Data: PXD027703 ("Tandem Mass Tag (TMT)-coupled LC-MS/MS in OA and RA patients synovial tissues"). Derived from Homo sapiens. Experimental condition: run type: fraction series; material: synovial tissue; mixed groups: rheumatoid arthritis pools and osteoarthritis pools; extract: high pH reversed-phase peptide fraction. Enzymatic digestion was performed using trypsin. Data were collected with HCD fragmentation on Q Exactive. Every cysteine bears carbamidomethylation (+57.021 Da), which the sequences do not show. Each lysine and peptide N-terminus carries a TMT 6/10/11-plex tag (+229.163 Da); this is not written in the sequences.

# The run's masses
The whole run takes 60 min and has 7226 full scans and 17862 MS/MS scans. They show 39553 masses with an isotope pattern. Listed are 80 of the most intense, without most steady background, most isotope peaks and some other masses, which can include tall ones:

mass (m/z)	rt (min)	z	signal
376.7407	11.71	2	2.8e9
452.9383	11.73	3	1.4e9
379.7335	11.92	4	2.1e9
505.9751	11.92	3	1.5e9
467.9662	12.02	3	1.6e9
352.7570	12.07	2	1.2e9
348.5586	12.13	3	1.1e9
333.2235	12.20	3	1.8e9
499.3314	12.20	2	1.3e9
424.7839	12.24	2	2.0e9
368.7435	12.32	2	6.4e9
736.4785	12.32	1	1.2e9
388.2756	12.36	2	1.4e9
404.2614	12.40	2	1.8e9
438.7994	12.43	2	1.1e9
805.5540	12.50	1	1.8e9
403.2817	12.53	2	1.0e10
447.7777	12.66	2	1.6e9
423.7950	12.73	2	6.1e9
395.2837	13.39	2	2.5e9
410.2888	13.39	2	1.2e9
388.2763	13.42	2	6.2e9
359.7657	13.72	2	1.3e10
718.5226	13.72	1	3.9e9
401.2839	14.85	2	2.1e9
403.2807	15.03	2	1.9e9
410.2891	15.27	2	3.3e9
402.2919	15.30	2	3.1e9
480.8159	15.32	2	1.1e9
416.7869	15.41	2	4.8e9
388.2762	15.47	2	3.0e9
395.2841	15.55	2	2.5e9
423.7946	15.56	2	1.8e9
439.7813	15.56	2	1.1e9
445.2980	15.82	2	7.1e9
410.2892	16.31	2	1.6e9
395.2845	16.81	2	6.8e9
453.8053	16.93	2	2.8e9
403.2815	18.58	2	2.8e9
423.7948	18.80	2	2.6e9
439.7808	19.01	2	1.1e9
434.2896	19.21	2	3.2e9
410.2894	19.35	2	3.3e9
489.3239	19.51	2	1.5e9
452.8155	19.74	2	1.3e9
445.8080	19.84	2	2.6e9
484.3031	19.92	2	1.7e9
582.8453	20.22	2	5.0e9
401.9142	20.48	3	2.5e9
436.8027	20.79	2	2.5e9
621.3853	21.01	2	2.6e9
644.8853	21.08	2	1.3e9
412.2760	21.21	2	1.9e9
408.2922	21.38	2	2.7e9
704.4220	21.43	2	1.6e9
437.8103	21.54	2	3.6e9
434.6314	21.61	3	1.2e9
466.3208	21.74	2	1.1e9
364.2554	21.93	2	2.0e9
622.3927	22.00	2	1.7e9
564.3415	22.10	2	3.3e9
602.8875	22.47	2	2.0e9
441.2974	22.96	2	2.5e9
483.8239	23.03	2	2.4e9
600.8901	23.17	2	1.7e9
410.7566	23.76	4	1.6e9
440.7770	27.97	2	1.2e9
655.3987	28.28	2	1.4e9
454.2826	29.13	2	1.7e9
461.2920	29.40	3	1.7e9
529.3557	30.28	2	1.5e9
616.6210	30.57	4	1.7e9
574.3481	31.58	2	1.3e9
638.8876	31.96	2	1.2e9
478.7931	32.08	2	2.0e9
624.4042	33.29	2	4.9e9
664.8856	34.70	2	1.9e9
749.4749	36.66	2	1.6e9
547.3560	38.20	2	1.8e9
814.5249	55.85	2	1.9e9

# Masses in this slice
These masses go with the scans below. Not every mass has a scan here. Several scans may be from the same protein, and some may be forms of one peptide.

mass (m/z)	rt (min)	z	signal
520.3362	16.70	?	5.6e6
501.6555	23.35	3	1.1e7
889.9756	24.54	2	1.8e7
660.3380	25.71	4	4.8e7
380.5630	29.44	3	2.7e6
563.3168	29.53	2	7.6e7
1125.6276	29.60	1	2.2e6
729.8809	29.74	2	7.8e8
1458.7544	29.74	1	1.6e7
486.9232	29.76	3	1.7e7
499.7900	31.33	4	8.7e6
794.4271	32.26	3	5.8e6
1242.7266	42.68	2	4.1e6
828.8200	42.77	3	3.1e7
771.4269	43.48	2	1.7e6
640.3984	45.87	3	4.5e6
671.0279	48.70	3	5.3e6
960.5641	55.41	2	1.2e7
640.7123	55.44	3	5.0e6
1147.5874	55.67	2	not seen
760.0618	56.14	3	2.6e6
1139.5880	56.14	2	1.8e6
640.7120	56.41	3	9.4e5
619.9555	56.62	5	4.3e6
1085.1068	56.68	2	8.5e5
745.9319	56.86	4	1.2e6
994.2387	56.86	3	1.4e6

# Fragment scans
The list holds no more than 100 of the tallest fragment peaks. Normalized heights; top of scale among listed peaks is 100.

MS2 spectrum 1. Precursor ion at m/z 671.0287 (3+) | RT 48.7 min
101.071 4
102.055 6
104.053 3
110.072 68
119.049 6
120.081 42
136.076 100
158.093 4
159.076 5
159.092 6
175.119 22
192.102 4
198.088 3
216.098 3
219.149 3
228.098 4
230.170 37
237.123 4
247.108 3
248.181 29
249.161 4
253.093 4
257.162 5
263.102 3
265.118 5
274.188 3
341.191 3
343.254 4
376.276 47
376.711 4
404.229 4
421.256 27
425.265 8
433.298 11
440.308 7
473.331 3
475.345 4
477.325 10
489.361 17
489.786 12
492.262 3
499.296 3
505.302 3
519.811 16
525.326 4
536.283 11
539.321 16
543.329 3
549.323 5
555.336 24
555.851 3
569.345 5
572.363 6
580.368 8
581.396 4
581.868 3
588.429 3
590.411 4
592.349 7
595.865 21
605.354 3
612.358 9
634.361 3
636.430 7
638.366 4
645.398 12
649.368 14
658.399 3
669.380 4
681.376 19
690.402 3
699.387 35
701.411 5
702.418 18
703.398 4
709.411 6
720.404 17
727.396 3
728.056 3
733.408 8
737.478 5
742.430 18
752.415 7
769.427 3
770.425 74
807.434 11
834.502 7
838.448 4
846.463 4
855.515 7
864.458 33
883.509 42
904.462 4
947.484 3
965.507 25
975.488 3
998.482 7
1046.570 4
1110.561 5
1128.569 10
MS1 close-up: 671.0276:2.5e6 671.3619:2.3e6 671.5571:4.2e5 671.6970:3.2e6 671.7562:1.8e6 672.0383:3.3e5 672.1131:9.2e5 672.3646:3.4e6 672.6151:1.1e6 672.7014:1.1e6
Peak identities: imm F at 120.081; imm Y at 136.076; y1-NH3 at 158.093; internal SA at 159.076; y1 at 175.119; internal GSA-H2O at 198.088; internal GSA at 216.098; whole tag at 230.170; internal YT-CO at 237.123; internal YT-H2O at 247.108; y2-NH3 at 257.162; internal DF at 263.102; internal YT at 265.118; y2 at 274.188; y3 at 421.256; b2 at 440.308; y4 at 536.283; b3 at 555.336; b4 at 612.358; y5 at 649.368; b5-H2O at 681.376; b5 at 699.387; y6 at 720.404; a6 at 742.430; b6-H2O at 752.415; b6 at 770.425; y7 at 807.434; a7 at 855.515; y8 at 864.458; b7 at 883.509; y9 at 965.507; b8 at 1046.570; y10-H2O at 1110.561; y10 at 1128.569
Likeliest peptide: PLDGSALYTGSALDFVR
Est. probability: 0.99
Alternatives: -

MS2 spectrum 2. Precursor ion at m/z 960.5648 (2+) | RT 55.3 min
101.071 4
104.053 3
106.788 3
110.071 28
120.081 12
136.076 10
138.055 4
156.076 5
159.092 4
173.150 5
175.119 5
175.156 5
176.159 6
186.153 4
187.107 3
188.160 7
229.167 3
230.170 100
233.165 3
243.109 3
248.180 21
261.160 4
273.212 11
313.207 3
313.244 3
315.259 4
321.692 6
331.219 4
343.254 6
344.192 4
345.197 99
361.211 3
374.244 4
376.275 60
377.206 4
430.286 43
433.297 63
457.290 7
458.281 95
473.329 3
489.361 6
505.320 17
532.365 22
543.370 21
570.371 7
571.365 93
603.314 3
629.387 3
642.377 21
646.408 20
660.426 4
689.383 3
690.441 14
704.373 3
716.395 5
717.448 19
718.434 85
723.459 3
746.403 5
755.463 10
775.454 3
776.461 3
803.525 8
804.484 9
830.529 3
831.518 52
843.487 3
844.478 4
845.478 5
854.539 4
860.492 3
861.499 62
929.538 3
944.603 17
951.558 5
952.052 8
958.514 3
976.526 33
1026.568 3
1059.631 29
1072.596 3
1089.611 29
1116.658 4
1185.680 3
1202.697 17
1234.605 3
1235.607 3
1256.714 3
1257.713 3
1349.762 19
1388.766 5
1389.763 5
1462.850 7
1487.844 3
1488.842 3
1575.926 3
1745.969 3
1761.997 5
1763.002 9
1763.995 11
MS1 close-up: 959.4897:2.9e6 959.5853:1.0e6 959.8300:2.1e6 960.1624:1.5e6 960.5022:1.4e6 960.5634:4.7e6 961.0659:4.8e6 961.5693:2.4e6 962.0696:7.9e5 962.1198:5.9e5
Peak identities: imm F at 120.081; whole tag at 230.170; internal IF-CO at 233.165; internal IF at 261.160; b1 at 345.197; internal IIF at 374.244; y1 at 376.275; a2 at 430.286; y2 at 433.297; b2 at 458.281; y3 at 532.365; a3 at 543.370; b3 at 571.365; y4-NH3 at 629.387; y4 at 646.408; a4 at 690.441; y5 at 717.448; b4 at 718.434; a5 at 803.525; y6 at 804.484; b5 at 831.518; y7-H2O at 843.487; y7-NH3 at 844.478; y7 at 861.499; b6 at 944.603; parent-H2O++ at 951.558; parent-NH3++ at 952.052; y8-H2O at 958.514; y8 at 976.526; b7 at 1059.631; y9 at 1089.611; b8 at 1116.658; b9-H2O at 1185.680; y10 at 1202.697; b10-H2O at 1256.714; b10-H2O M+1 at 1257.713; y11 at 1349.762; b11 at 1388.766; b11 M+1 at 1389.763; y12 at 1462.850; b12 at 1487.844; b12 M+1 at 1488.842; y13 at 1575.926
Likeliest peptide: DIIFLLDGSANVGK
Est. probability: 0.99
Alternatives: -

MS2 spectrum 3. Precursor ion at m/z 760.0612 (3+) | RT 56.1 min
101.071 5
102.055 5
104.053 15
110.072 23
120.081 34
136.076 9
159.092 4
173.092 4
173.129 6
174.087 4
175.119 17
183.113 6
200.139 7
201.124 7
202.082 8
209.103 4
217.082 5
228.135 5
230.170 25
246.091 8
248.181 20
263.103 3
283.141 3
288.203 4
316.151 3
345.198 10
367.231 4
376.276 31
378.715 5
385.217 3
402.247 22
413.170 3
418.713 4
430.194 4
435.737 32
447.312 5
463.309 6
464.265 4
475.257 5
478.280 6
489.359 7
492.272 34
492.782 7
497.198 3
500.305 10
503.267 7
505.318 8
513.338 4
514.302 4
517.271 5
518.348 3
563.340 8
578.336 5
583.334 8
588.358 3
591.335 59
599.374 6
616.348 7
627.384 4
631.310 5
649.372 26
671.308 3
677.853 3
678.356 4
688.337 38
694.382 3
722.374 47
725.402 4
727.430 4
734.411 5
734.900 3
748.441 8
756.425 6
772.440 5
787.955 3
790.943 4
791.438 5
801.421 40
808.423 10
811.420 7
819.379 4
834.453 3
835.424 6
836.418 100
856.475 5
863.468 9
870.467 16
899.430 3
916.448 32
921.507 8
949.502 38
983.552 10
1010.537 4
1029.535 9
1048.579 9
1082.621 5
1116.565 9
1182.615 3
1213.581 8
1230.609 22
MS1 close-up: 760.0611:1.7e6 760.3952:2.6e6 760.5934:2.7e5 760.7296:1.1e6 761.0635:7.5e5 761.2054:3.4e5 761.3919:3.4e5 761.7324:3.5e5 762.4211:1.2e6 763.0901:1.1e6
Peak identities: imm M at 104.053; imm F at 120.081; internal SL-CO at 173.129; internal NS-CO at 174.087; y1 at 175.119; internal SL-H2O at 183.113; internal NL-CO at 200.139; internal SL at 201.124; internal NS at 202.082; internal NL at 228.135; whole tag at 230.170; internal MN at 246.091; y2 at 288.203; internal SLD at 316.151; b1 at 345.198; y3-NH3 at 385.217; y3 at 402.247; internal NSLD at 430.194; y4 at 517.271; a3 at 563.340; b3 at 591.335; y5 at 631.310; y6-NH3 at 671.308; y6 at 688.337; a4 at 694.382; b4 at 722.374; y7 at 801.421; a5 at 808.423; y15-H2O++ at 835.424; b5 at 836.418; y8-NH3 at 899.430; y8 at 916.448; a6 at 921.507; b6 at 949.502; y9 at 1029.535; b7 at 1048.579; y10 at 1116.565; y11-NH3 at 1213.581; y11 at 1230.609
Likeliest peptide: DFVMNLVNSLDIGNDNIR
Est. probability: 0.99
Alternatives: -

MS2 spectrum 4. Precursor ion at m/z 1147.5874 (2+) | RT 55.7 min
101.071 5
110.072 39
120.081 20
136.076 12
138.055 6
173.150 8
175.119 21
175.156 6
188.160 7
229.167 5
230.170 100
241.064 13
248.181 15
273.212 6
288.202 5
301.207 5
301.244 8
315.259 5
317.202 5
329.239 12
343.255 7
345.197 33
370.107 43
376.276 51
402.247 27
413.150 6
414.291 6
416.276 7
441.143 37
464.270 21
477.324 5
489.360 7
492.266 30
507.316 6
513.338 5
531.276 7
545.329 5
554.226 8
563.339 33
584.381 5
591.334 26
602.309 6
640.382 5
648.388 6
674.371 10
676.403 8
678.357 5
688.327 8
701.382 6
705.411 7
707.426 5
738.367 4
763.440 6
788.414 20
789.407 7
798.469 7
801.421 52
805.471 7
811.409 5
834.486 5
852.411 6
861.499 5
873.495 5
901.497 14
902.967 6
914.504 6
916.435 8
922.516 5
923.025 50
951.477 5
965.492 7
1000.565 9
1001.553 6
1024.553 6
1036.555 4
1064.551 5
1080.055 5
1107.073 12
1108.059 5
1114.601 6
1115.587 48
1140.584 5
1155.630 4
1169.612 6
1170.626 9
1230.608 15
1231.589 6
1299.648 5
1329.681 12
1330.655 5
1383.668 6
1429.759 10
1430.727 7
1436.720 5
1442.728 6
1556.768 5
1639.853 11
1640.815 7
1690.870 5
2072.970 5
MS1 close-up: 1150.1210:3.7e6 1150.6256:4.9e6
Relative to scan 3, this peptide measures about 16.00 Da heavier. Shared peaks include scan 3's b1, b3, y1, y2, y3, y7 and y11. Moved by the same mass: that scan's b4 to 738.367, b5 to 852.411, b6 to 965.492.
Peak identities: imm F at 120.081; y1 at 175.119; whole tag at 230.170; y2 at 288.202; a1 at 317.202; b1 at 345.197; y3 at 402.247; a2 at 464.270; b2 at 492.266; a3 at 563.339; b3 at 591.334; b4-CH4SO at 674.371; b4 at 738.367; b5-CH4SO at 788.414; y7 at 801.421; b5 at 852.411; b6-CH4SO at 901.497; b6 at 965.492; b7-CH4SO at 1000.565; b7 at 1064.551; b8-CH4SO at 1114.601; parent-CH4SO++ at 1115.587; y11 at 1230.608; y12 at 1329.681; b11-CH4SO at 1429.759
Likeliest peptide: DFVM[Oxidation]NLVNSLDIGNDNIR
Est. probability: 0.99
Alternatives: -

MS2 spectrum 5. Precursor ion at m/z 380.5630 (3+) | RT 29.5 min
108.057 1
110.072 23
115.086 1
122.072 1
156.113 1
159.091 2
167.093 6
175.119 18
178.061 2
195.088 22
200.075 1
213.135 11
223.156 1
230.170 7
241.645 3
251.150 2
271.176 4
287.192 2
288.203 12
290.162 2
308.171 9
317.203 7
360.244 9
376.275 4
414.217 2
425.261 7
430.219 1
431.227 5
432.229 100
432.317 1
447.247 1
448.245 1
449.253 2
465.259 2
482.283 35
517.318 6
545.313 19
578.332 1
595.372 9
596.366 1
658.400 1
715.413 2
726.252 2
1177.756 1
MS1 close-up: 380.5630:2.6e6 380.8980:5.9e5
Peak identities: imm H at 110.072; internal GH-CO at 167.093; y1 at 175.119; internal GH at 195.088; y3++ at 213.135; internal HL-CO at 223.156; whole tag at 230.170; y4++ at 241.645; internal HL at 251.150; y2-NH3 at 271.176; y2 at 288.203; internal LGH at 308.171; b1 at 317.203; b2-H2O at 414.217; y3 at 425.261; b2 at 432.229; y4-NH3 at 465.259; y4 at 482.283; a3 at 517.318; b3 at 545.313; y5 at 595.372; b4 at 658.400; b5 at 715.413
Likeliest peptide: SDILGHLR
Est. probability: 0.99
Alternatives: -

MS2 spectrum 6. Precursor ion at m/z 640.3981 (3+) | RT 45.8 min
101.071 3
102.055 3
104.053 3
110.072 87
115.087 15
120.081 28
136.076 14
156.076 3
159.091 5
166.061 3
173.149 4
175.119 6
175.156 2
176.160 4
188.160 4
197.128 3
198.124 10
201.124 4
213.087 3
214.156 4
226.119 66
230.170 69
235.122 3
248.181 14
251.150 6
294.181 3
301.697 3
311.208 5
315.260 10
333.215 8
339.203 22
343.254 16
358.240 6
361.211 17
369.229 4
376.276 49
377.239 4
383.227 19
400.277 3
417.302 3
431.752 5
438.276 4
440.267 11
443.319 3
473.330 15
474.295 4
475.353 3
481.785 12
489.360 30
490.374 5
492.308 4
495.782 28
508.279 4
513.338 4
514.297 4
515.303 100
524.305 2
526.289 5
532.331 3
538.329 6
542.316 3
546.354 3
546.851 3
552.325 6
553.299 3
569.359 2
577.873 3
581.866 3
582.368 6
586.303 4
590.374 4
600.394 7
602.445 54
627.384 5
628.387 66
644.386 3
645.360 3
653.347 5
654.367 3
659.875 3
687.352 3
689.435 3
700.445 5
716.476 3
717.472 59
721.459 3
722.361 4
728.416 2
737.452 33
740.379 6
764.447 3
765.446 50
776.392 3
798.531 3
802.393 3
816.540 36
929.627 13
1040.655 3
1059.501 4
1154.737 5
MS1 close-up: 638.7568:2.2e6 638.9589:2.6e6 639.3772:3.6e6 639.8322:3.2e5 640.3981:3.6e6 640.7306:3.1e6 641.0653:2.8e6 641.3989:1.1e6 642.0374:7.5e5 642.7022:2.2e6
Peak identities: imm Q at 101.071; imm H at 110.072; internal PQ-CO at 198.124; internal PQ at 226.119; whole tag at 230.170; internal HP at 235.122; internal LH at 251.150; a1 at 315.260; internal PQI at 339.203; b1 at 343.254; y1 at 376.276; b5++ at 383.227; b2 at 400.277; b6++ at 431.752; y2 at 489.360; b7++ at 495.782; b3 at 515.303; b8++ at 552.325; internal PQIVN[Deamidated] at 553.299; y8-NH3++ at 569.359; y8++ at 577.873; a4 at 600.394; y3 at 602.445; b4 at 628.387; y4-NH3 at 700.445; y4 at 717.472; a5 at 737.452; b5 at 765.446; y5 at 816.540; y6 at 929.627; y7-NH3 at 1040.655; y8 at 1154.737
Likeliest peptide: IGDLHPQIVN[Deamidated]LLK
Est. probability: 0.99
Alternatives: -

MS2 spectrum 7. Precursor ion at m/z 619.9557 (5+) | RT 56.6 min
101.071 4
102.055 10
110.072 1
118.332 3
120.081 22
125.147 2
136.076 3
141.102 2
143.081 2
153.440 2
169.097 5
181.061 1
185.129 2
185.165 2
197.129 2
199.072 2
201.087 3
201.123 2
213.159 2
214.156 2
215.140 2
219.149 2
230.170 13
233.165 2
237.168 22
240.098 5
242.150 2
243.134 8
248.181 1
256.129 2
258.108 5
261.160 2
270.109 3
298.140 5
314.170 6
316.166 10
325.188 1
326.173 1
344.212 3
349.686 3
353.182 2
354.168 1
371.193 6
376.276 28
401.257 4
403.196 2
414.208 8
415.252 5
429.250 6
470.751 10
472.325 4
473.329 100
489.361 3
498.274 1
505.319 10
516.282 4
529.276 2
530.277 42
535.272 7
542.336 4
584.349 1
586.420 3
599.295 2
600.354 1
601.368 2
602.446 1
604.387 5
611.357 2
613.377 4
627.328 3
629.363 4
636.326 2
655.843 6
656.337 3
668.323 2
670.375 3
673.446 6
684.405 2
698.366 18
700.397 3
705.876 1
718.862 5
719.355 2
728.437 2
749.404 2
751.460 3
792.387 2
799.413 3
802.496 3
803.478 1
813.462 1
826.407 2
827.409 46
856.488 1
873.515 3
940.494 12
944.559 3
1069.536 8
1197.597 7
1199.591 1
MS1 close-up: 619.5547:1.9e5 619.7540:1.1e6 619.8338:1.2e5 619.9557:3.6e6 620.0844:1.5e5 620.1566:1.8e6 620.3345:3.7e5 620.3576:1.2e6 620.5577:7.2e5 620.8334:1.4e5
Peak identities: imm Q at 101.071; imm E at 102.055; imm F at 120.081; internal PA-CO at 141.102; internal AA at 143.081; internal PA at 169.097; internal LA at 185.129; internal IV-CO at 185.165; internal AE at 201.087; internal LS at 201.123; internal IV at 213.159; internal QI-CO at 214.156; internal EL-CO at 215.140; whole tag at 230.170; internal FI-CO at 233.165; y2++ at 237.168; internal EQ-H2O at 240.098; internal QI at 242.150; internal EL at 243.134; internal SPA at 256.129; internal EQ at 258.108; internal FI at 261.160; internal PAE at 298.140; internal AEL at 314.170; internal PAF at 316.166; b1 at 344.212; internal LEQ-H2O at 353.182; internal LEQ at 371.193; y1 at 376.276; internal SPAF at 403.196; b2 at 415.252; internal PAFI at 429.250; y2 at 473.329; b3 at 530.277; internal PAFIL at 542.336; b4 at 627.328; internal PAELEQ at 668.323; a5 at 670.375; y4 at 673.446; b5 at 698.366; a6 at 799.413; b6 at 827.409; y6 at 873.515; b7 at 940.494; y7 at 944.559; b8 at 1069.536; b9 at 1197.597
Likeliest peptide: NADPAELEQIVLSPAFILAAESLPK isolated at M+1
Est. probability: 0.99
Alternatives: -

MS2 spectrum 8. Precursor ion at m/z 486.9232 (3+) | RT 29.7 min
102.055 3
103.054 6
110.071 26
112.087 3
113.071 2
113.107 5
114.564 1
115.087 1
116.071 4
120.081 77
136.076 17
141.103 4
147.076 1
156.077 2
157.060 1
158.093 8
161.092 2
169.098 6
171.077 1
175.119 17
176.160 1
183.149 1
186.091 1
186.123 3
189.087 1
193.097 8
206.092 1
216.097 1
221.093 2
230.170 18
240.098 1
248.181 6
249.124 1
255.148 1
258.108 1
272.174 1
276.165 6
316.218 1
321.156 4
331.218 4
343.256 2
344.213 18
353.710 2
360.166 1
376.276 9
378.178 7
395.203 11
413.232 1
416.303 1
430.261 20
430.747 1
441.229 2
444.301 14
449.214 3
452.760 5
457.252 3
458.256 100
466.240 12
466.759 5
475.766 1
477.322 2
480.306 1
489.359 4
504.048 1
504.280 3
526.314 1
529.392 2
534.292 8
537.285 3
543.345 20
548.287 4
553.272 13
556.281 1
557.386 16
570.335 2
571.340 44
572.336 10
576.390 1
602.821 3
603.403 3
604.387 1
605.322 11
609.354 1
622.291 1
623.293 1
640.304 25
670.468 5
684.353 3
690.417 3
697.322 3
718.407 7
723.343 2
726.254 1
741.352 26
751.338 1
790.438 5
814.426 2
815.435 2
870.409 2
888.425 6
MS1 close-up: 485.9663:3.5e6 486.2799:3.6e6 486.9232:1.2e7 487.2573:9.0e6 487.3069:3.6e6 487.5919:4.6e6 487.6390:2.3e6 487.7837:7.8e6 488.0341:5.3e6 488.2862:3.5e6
Peak identities: imm R-NH3 at 112.087; imm F at 120.081; imm Y at 136.076; y1-NH3 at 158.093; internal TS-CO at 161.092; internal TS-H2O at 171.077; y1 at 175.119; internal TS at 189.087; internal GY-CO at 193.097; internal SAG at 216.097; internal GY at 221.093; whole tag at 230.170; internal FT at 249.124; a1 at 316.218; y2-NH3 at 321.156; b1 at 344.213; y3-NH3 at 378.178; y3 at 395.203; a2 at 430.261; b2-NH3 at 441.229; y4-NH3 at 449.214; b2 at 458.256; y4 at 466.240; a3 at 543.345; y5 at 553.272; b3 at 571.340; y6-H2O at 622.291; y6 at 640.304; a4 at 690.417; b4 at 718.407; y7-H2O at 723.343; y7 at 741.352; y8-H2O at 870.409; y8 at 888.425
Likeliest peptide: NNLFTSSAGYR
Est. probability: 0.99
Alternatives: -

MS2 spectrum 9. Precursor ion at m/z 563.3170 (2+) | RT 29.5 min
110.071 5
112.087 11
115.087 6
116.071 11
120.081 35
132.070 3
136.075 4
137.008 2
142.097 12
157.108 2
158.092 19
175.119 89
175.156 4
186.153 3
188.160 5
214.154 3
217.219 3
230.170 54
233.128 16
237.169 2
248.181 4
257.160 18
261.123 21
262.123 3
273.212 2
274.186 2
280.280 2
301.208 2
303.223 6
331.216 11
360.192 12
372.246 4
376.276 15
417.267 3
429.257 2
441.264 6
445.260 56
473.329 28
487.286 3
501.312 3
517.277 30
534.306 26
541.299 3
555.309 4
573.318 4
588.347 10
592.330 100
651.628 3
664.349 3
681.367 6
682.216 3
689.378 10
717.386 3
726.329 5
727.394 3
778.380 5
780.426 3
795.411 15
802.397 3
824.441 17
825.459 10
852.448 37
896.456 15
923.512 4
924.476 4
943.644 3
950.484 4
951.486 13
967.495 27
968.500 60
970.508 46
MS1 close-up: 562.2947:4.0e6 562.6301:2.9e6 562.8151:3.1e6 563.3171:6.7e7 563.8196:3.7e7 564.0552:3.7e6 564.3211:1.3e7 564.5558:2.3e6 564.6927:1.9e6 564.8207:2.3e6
Peak identities: imm R-NH3 at 112.087; imm F at 120.081; imm Y at 136.075; y1-H2O at 157.108; y1-NH3 at 158.092; y1 at 175.119; whole tag at 230.170; internal PY-CO at 233.128; y2-NH3 at 257.160; internal PY at 261.123; y2 at 274.186; a1 at 303.223; b1 at 331.216; internal PYV at 360.192; a2 at 417.267; b2 at 445.260; y4-NH3 at 517.277; y4 at 534.306; b3 at 592.330; y5-NH3 at 664.349; y5 at 681.367; b4 at 689.378; y6-NH3 at 778.380; y6 at 795.411; b5 at 852.448
Likeliest peptide: TNFPYVR
Est. probability: 0.99
Alternatives: -

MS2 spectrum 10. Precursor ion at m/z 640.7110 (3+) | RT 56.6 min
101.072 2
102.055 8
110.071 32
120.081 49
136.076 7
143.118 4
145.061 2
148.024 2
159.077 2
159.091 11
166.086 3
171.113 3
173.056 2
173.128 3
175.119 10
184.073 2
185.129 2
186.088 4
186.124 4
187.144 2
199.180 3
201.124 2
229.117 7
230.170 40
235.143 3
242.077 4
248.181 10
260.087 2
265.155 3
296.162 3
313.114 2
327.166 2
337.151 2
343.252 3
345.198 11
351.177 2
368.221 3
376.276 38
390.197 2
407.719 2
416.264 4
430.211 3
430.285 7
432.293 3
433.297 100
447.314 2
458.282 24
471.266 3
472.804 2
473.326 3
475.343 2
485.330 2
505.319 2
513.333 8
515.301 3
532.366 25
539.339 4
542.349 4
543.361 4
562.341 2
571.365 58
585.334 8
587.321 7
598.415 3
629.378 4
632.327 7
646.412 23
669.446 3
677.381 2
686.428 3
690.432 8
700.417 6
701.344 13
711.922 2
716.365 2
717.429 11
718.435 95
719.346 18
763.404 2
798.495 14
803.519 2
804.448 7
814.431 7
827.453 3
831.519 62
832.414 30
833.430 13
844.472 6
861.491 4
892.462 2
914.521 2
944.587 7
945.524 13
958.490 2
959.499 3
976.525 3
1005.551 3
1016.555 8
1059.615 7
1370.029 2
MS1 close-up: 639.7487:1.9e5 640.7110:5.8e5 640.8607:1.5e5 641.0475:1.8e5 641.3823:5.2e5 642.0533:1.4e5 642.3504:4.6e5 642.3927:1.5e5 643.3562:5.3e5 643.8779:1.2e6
The same neutral mass as scan 2, at another charge. Recurring here: that scan's b3, b4, b5, y1, y2, y3, y4 and y8.
Peak identities: imm F at 120.081; internal GS at 145.061; internal SA at 159.077; internal DG at 173.056; internal AN at 186.088; internal LD-CO at 201.124; internal LD at 229.117; whole tag at 230.170; internal DGS-H2O at 242.077; internal DGS at 260.087; b1 at 345.198; y1 at 376.276; a2 at 430.285; y2 at 433.297; b2 at 458.282; y3 at 532.366; b3 at 571.365; y4-NH3 at 629.378; y4 at 646.412; b4-H2O at 700.417; b4 at 718.435; a5 at 803.519; b5 at 831.519; y7-NH3 at 844.472; y8-NH3 at 959.499; y8 at 976.525
Likeliest peptide: DIIFLLDGSANVGK
Est. probability: 0.99
Alternatives: -

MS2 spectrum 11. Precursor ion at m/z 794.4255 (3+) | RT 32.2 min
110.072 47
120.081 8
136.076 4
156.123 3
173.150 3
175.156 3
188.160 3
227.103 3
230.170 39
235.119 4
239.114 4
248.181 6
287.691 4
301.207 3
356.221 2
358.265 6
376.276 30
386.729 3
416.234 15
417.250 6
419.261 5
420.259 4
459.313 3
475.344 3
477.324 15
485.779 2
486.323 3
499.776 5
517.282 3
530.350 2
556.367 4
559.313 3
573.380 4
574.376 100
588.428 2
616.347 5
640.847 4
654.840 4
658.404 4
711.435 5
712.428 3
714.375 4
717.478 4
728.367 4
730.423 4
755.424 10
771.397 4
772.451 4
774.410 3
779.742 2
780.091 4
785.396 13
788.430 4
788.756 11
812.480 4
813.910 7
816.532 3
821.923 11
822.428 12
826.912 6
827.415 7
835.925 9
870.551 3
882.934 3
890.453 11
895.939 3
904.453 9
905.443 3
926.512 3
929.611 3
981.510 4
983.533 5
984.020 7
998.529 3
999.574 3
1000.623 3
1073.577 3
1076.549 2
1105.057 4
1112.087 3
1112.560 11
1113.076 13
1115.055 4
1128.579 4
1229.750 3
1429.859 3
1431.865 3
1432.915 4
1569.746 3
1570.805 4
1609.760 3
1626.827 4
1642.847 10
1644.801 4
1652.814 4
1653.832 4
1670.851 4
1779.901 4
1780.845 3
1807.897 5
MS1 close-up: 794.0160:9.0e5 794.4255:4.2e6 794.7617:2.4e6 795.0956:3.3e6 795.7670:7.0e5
Peak identities: imm H at 110.072; imm F at 120.081; imm Y at 136.076; internal PE at 227.103; whole tag at 230.170; internal HP at 235.119; internal TH at 239.114; y3++ at 287.691; b1 at 301.207; y4++ at 356.221; y1-H2O at 358.265; y1 at 376.276; b5++ at 386.729; b2 at 416.234; y2-H2O at 459.313; y2 at 477.324; b7++ at 499.776; b3 at 517.282; y3-H2O at 556.367; y3 at 574.376; b4 at 616.347; b9++ at 654.840; y4 at 711.435; b5-NH3 at 755.424; b5 at 772.451; b11++ at 785.396; parent-H2O+++ at 788.430; parent-NH3+++ at 788.756; y5 at 812.480; b12-H2O++ at 826.912; b12-NH3++ at 827.415; b12++ at 835.925; b13-NH3++ at 895.939; b13++ at 904.453; b8-NH3 at 1128.579; a12 at 1642.847; b12-H2O at 1652.814; b12 at 1670.851; a13 at 1779.901; b13 at 1807.897
Likeliest peptide: ADTVRPEFYFNTHPTK
Est. probability: 0.99
Alternatives: -

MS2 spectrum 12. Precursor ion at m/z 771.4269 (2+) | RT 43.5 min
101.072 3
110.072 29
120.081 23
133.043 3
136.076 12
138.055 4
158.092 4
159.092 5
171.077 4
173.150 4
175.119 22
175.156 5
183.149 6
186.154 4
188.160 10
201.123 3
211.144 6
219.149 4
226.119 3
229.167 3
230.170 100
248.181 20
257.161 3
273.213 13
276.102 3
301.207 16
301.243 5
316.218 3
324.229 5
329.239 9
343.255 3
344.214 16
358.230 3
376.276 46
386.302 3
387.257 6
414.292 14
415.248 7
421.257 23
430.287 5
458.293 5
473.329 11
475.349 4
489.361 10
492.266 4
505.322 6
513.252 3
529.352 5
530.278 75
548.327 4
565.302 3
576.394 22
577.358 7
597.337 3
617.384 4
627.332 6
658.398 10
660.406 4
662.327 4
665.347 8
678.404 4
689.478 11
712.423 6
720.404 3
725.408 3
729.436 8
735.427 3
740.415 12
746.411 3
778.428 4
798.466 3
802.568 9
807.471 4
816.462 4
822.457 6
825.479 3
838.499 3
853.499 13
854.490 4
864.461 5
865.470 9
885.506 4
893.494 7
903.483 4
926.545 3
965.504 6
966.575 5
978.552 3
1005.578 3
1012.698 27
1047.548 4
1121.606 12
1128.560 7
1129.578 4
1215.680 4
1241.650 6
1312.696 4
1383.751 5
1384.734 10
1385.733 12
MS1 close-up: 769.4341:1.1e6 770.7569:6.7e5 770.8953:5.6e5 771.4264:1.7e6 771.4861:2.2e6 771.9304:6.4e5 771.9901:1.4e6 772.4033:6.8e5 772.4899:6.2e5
Relative to scan 1, the neutral mass is about 469.23 Da lighter. The peaks in common include scan 1's y1, y3, y6, y8, y9 and y10. Moved by the same mass: scan 1's b6 to 301.207 (b1 here), b7 to 414.292 (b2 here), b8 to 577.358 (b3 here).
Peak identities: imm F at 120.081; imm Y at 136.076; y1-NH3 at 158.092; y1 at 175.119; whole tag at 230.170; y2-NH3 at 257.161; a1 at 273.213; b1 at 301.207; b2 at 414.292; y3 at 421.257; b3 at 577.358; b4 at 678.404; y6 at 720.404; b5 at 735.427; b6 at 822.457; y8 at 864.461; b7 at 893.494; y9 at 965.504; b9 at 1121.606; y10 at 1128.560; y11 at 1241.650
Likeliest peptide: ALYTGSALDFVR
Est. probability: 0.99
Alternatives: -

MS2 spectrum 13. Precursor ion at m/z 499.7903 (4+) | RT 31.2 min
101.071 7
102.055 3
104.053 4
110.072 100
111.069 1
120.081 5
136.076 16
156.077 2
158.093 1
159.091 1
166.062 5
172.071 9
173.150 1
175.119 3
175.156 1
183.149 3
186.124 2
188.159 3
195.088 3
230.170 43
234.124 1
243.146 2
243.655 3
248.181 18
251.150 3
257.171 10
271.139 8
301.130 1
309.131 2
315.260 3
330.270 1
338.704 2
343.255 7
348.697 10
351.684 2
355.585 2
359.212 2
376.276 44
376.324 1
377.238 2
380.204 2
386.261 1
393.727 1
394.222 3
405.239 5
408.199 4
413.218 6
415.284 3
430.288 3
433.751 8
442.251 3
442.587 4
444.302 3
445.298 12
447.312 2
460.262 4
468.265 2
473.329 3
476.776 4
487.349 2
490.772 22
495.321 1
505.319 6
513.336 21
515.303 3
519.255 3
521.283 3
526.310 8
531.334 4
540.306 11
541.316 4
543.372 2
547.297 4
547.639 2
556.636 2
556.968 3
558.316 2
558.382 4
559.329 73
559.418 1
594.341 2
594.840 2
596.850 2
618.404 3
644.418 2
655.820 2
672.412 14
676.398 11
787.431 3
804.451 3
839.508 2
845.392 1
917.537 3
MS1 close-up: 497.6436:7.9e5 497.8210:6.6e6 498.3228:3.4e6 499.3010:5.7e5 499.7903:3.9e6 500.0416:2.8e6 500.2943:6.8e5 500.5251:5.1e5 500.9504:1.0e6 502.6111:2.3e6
Peak identities: imm Q at 101.071; imm H at 110.072; imm Y at 136.076; internal GN at 172.071; internal HG at 195.088; whole tag at 230.170; internal IH at 251.150; y2++ at 257.171; internal GNV at 271.139; internal YH at 301.130; internal HGN at 309.131; a1 at 315.260; y3++ at 338.704; b1 at 343.255; y1 at 376.276; y4-NH3++ at 394.222; b5++ at 405.239; internal HGNV at 408.199; b6++ at 433.751; y9+++ at 442.251; y9+++ M+1 at 442.587; b2 at 444.302; b7++ at 490.772; y2-H2O at 495.321; y2 at 513.336; a3 at 531.334; b8++ at 540.306; b3-H2O at 541.316; b3 at 559.329; y8++ at 594.341; y8++ M+1 at 594.840; b9++ at 596.850; a4 at 644.418; b4 at 672.412; y3 at 676.398; y4-NH3 at 787.431; y4 at 804.451; y5 at 917.537
Likeliest peptide: LTDIHGNVLQYHK
Est. probability: 0.99
Alternatives: -

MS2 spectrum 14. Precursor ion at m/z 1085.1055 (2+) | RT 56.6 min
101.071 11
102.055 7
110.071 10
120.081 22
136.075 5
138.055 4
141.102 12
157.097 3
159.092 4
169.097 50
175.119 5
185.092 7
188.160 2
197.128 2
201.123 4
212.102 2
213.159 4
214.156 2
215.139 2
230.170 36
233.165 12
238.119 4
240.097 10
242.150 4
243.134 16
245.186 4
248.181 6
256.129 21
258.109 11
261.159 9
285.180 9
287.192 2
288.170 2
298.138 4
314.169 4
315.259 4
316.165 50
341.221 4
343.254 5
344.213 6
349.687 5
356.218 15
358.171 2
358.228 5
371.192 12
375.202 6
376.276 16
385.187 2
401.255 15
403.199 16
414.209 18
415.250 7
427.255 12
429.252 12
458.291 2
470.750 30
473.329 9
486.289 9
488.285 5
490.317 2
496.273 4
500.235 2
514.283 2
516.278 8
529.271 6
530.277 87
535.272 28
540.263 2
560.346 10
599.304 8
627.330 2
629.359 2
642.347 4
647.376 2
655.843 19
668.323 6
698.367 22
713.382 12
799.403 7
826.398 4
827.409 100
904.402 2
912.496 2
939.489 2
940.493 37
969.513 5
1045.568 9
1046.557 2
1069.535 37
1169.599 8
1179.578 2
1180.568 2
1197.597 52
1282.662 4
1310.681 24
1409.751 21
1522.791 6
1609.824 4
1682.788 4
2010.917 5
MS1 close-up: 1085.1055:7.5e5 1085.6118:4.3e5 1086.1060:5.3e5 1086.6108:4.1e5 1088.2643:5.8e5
Peak identities: imm Q at 101.071; imm E at 102.055; imm F at 120.081; whole tag at 230.170; internal SPA-H2O at 238.119; y2 at 245.186; internal SPA at 256.129; internal PAE at 298.138; internal AEL at 314.169; internal PAF at 316.165; internal QIV at 341.221; b1 at 344.213; internal LEQ at 371.192; internal SPAF at 403.199; b2 at 415.250; internal PAFI at 429.252; internal ELEQ at 500.235; b3 at 530.277; internal PAELE at 540.263; y5 at 560.346; b4 at 627.330; y6 at 647.376; internal PAELEQ at 668.323; b5 at 698.367; b6 at 827.409; a7 at 912.496; b7 at 940.493; b8 at 1069.535; a9 at 1169.599; b9-H2O at 1179.578; b9-NH3 at 1180.568; b9 at 1197.597; b10 at 1310.681; b11 at 1409.751
Likeliest peptide: NADPAELEQIVLSPAFIL
Est. probability: 0.99
Alternatives: -

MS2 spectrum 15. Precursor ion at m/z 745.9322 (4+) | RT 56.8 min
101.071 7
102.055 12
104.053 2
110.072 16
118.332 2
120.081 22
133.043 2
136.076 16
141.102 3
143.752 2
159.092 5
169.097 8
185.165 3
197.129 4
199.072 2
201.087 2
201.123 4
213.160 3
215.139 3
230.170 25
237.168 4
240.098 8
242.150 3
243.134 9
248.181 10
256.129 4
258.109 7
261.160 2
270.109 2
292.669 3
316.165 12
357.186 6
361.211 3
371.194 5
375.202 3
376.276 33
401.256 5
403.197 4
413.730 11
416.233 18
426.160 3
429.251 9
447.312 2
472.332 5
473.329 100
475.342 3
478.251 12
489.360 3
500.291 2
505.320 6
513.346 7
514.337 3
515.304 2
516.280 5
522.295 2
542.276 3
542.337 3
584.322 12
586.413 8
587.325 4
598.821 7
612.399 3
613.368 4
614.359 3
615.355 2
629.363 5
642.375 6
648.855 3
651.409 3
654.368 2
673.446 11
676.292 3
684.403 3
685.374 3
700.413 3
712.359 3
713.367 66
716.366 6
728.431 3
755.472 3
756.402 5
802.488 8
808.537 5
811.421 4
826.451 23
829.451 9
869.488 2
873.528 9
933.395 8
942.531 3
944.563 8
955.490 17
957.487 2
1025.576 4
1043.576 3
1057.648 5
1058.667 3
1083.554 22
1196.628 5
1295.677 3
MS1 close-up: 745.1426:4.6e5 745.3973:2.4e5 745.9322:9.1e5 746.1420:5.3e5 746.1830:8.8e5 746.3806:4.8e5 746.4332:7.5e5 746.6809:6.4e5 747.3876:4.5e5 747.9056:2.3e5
Peak identities: imm Q at 101.071; imm E at 102.055; imm F at 120.081; internal PA-CO at 141.102; internal PA at 169.097; internal IV-CO at 185.165; internal AE at 201.087; internal LS at 201.123; internal IV at 213.160; internal EL-CO at 215.139; whole tag at 230.170; y2++ at 237.168; internal EQ-H2O at 240.098; internal QI at 242.150; internal EL at 243.134; internal SPA at 256.129; internal EQ at 258.109; internal FI at 261.160; internal PAF at 316.165; internal LEQ at 371.194; y1 at 376.276; internal SPAF at 403.197; b2 at 416.233; internal PAFI at 429.251; y2 at 473.329; internal PAFIL at 542.337; b4 at 584.322; y3 at 586.413; internal PAFILA at 613.368; y4 at 673.446; a5 at 685.374; b5 at 713.367; y5 at 802.488; b6 at 826.451; y6 at 873.528; y7 at 944.563; b7 at 955.490; y8 at 1057.648; b8 at 1083.554; b9 at 1196.628
Likeliest peptide: ADPAELEQIVLSPAFILAAESLPK
Est. probability: 0.99
Alternatives: -

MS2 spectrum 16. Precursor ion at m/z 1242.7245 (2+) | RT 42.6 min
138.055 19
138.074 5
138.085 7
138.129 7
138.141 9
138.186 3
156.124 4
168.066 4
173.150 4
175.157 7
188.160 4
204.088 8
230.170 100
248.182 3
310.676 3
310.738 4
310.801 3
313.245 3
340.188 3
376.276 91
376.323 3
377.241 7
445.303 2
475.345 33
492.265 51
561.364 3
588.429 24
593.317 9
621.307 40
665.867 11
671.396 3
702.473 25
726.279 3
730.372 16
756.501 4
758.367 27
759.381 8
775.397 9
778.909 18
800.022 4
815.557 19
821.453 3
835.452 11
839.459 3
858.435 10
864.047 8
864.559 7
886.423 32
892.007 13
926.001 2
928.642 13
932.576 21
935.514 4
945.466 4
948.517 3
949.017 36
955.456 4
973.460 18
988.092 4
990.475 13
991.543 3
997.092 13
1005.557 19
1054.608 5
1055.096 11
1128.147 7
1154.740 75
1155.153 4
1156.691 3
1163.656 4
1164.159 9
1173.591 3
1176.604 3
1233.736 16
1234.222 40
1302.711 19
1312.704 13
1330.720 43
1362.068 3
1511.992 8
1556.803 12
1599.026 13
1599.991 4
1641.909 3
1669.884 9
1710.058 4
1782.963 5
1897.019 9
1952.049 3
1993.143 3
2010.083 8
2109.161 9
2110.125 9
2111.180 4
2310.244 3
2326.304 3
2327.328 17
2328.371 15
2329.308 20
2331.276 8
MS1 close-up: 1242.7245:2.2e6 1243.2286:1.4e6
Peak identities: whole tag at 230.170; internal PEI at 340.188; y1 at 376.276; b1 at 377.241; y2 at 475.345; b2 at 492.265; y3 at 588.429; a3 at 593.317; b3 at 621.307; b7++ at 665.867; internal SKPE at 671.396; y4 at 702.473; a4 at 730.372; y9++ at 756.501; b4 at 758.367; b9++ at 778.909; y10++ at 800.022; y5 at 815.557; b10++ at 835.452; a5 at 858.435; y11++ at 864.047; b5 at 886.423; b11++ at 892.007; y6 at 928.642; y12++ at 932.576; a6 at 945.466; b12++ at 949.017; b6-H2O at 955.456; b6 at 973.460; y13-H2O++ at 988.092; y13++ at 997.092; b13++ at 1005.557; y14++ at 1054.608; b14++ at 1055.096; y8 at 1154.740; parent-H2O++ at 1233.736; parent-NH3++ at 1234.222; b7-H2O at 1312.704; b7 at 1330.720; y9 at 1511.992; b9 at 1556.803; y10 at 1599.026; a10 at 1641.909; b10 at 1669.884; y11-NH3 at 1710.058; b11 at 1782.963; b12 at 1897.019; b13 at 2010.083; b14 at 2109.161
Likeliest peptide: FDEHQSKPEILNLVK
Est. probability: 0.99
Alternatives: -

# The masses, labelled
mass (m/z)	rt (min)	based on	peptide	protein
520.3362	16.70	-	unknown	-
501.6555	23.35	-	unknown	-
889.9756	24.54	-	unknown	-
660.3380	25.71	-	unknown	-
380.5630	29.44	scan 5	SDILGHLR	COL6A3
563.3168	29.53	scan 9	TNFPYVR	COL6A3
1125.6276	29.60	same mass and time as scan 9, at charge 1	TNFPYVR	COL6A3
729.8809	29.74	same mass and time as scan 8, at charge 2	NNLFTSSAGYR	COL6A3
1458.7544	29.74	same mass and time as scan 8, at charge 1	NNLFTSSAGYR	COL6A3
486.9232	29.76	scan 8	NNLFTSSAGYR	COL6A3
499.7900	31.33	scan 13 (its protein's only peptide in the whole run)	LTDIHGNVLQYHK	BPNT1 (rests on one peptide)
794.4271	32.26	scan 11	ADTVRPEFYFNTHPTK	COL6A3
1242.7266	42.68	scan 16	FDEHQSKPEILNLVK	COL6A3
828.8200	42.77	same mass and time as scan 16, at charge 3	FDEHQSKPEILNLVK	COL6A3
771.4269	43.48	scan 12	ALYTGSALDFVR	COL6A3
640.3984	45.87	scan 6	IGDLHPQIVN[Deamidated]LLK	COL6A3
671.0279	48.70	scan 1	PLDGSALYTGSALDFVR	COL6A3
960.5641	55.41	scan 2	DIIFLLDGSANVGK	COL6A3
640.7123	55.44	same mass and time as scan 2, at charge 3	DIIFLLDGSANVGK	COL6A3
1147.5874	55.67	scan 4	DFVM[Oxidation]NLVNSLDIGNDNIR	COL6A3
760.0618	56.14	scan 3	DFVMNLVNSLDIGNDNIR	COL6A3
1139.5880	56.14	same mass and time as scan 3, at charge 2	DFVMNLVNSLDIGNDNIR	COL6A3
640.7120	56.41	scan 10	DIIFLLDGSANVGK	COL6A3
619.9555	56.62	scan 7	NADPAELEQIVLSPAFILAAESLPK isolated at M+1	COL6A3
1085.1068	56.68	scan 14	NADPAELEQIVLSPAFIL	COL6A3
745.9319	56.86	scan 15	ADPAELEQIVLSPAFILAAESLPK	COL6A3
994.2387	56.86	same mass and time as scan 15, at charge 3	ADPAELEQIVLSPAFILAAESLPK	COL6A3

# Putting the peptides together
- Scans 1, 2, 3, 4, 5, 6, 7, 8, 9, 10, 11, 12, 14, 15 and 16: 13 peptides of Collagen alpha-3(VI) chain (COL6A3, P12111). These scans cover residues 490-505, 517-544, 639-677, 700-707, 890-904 and 977-1014 of its 3177 residues.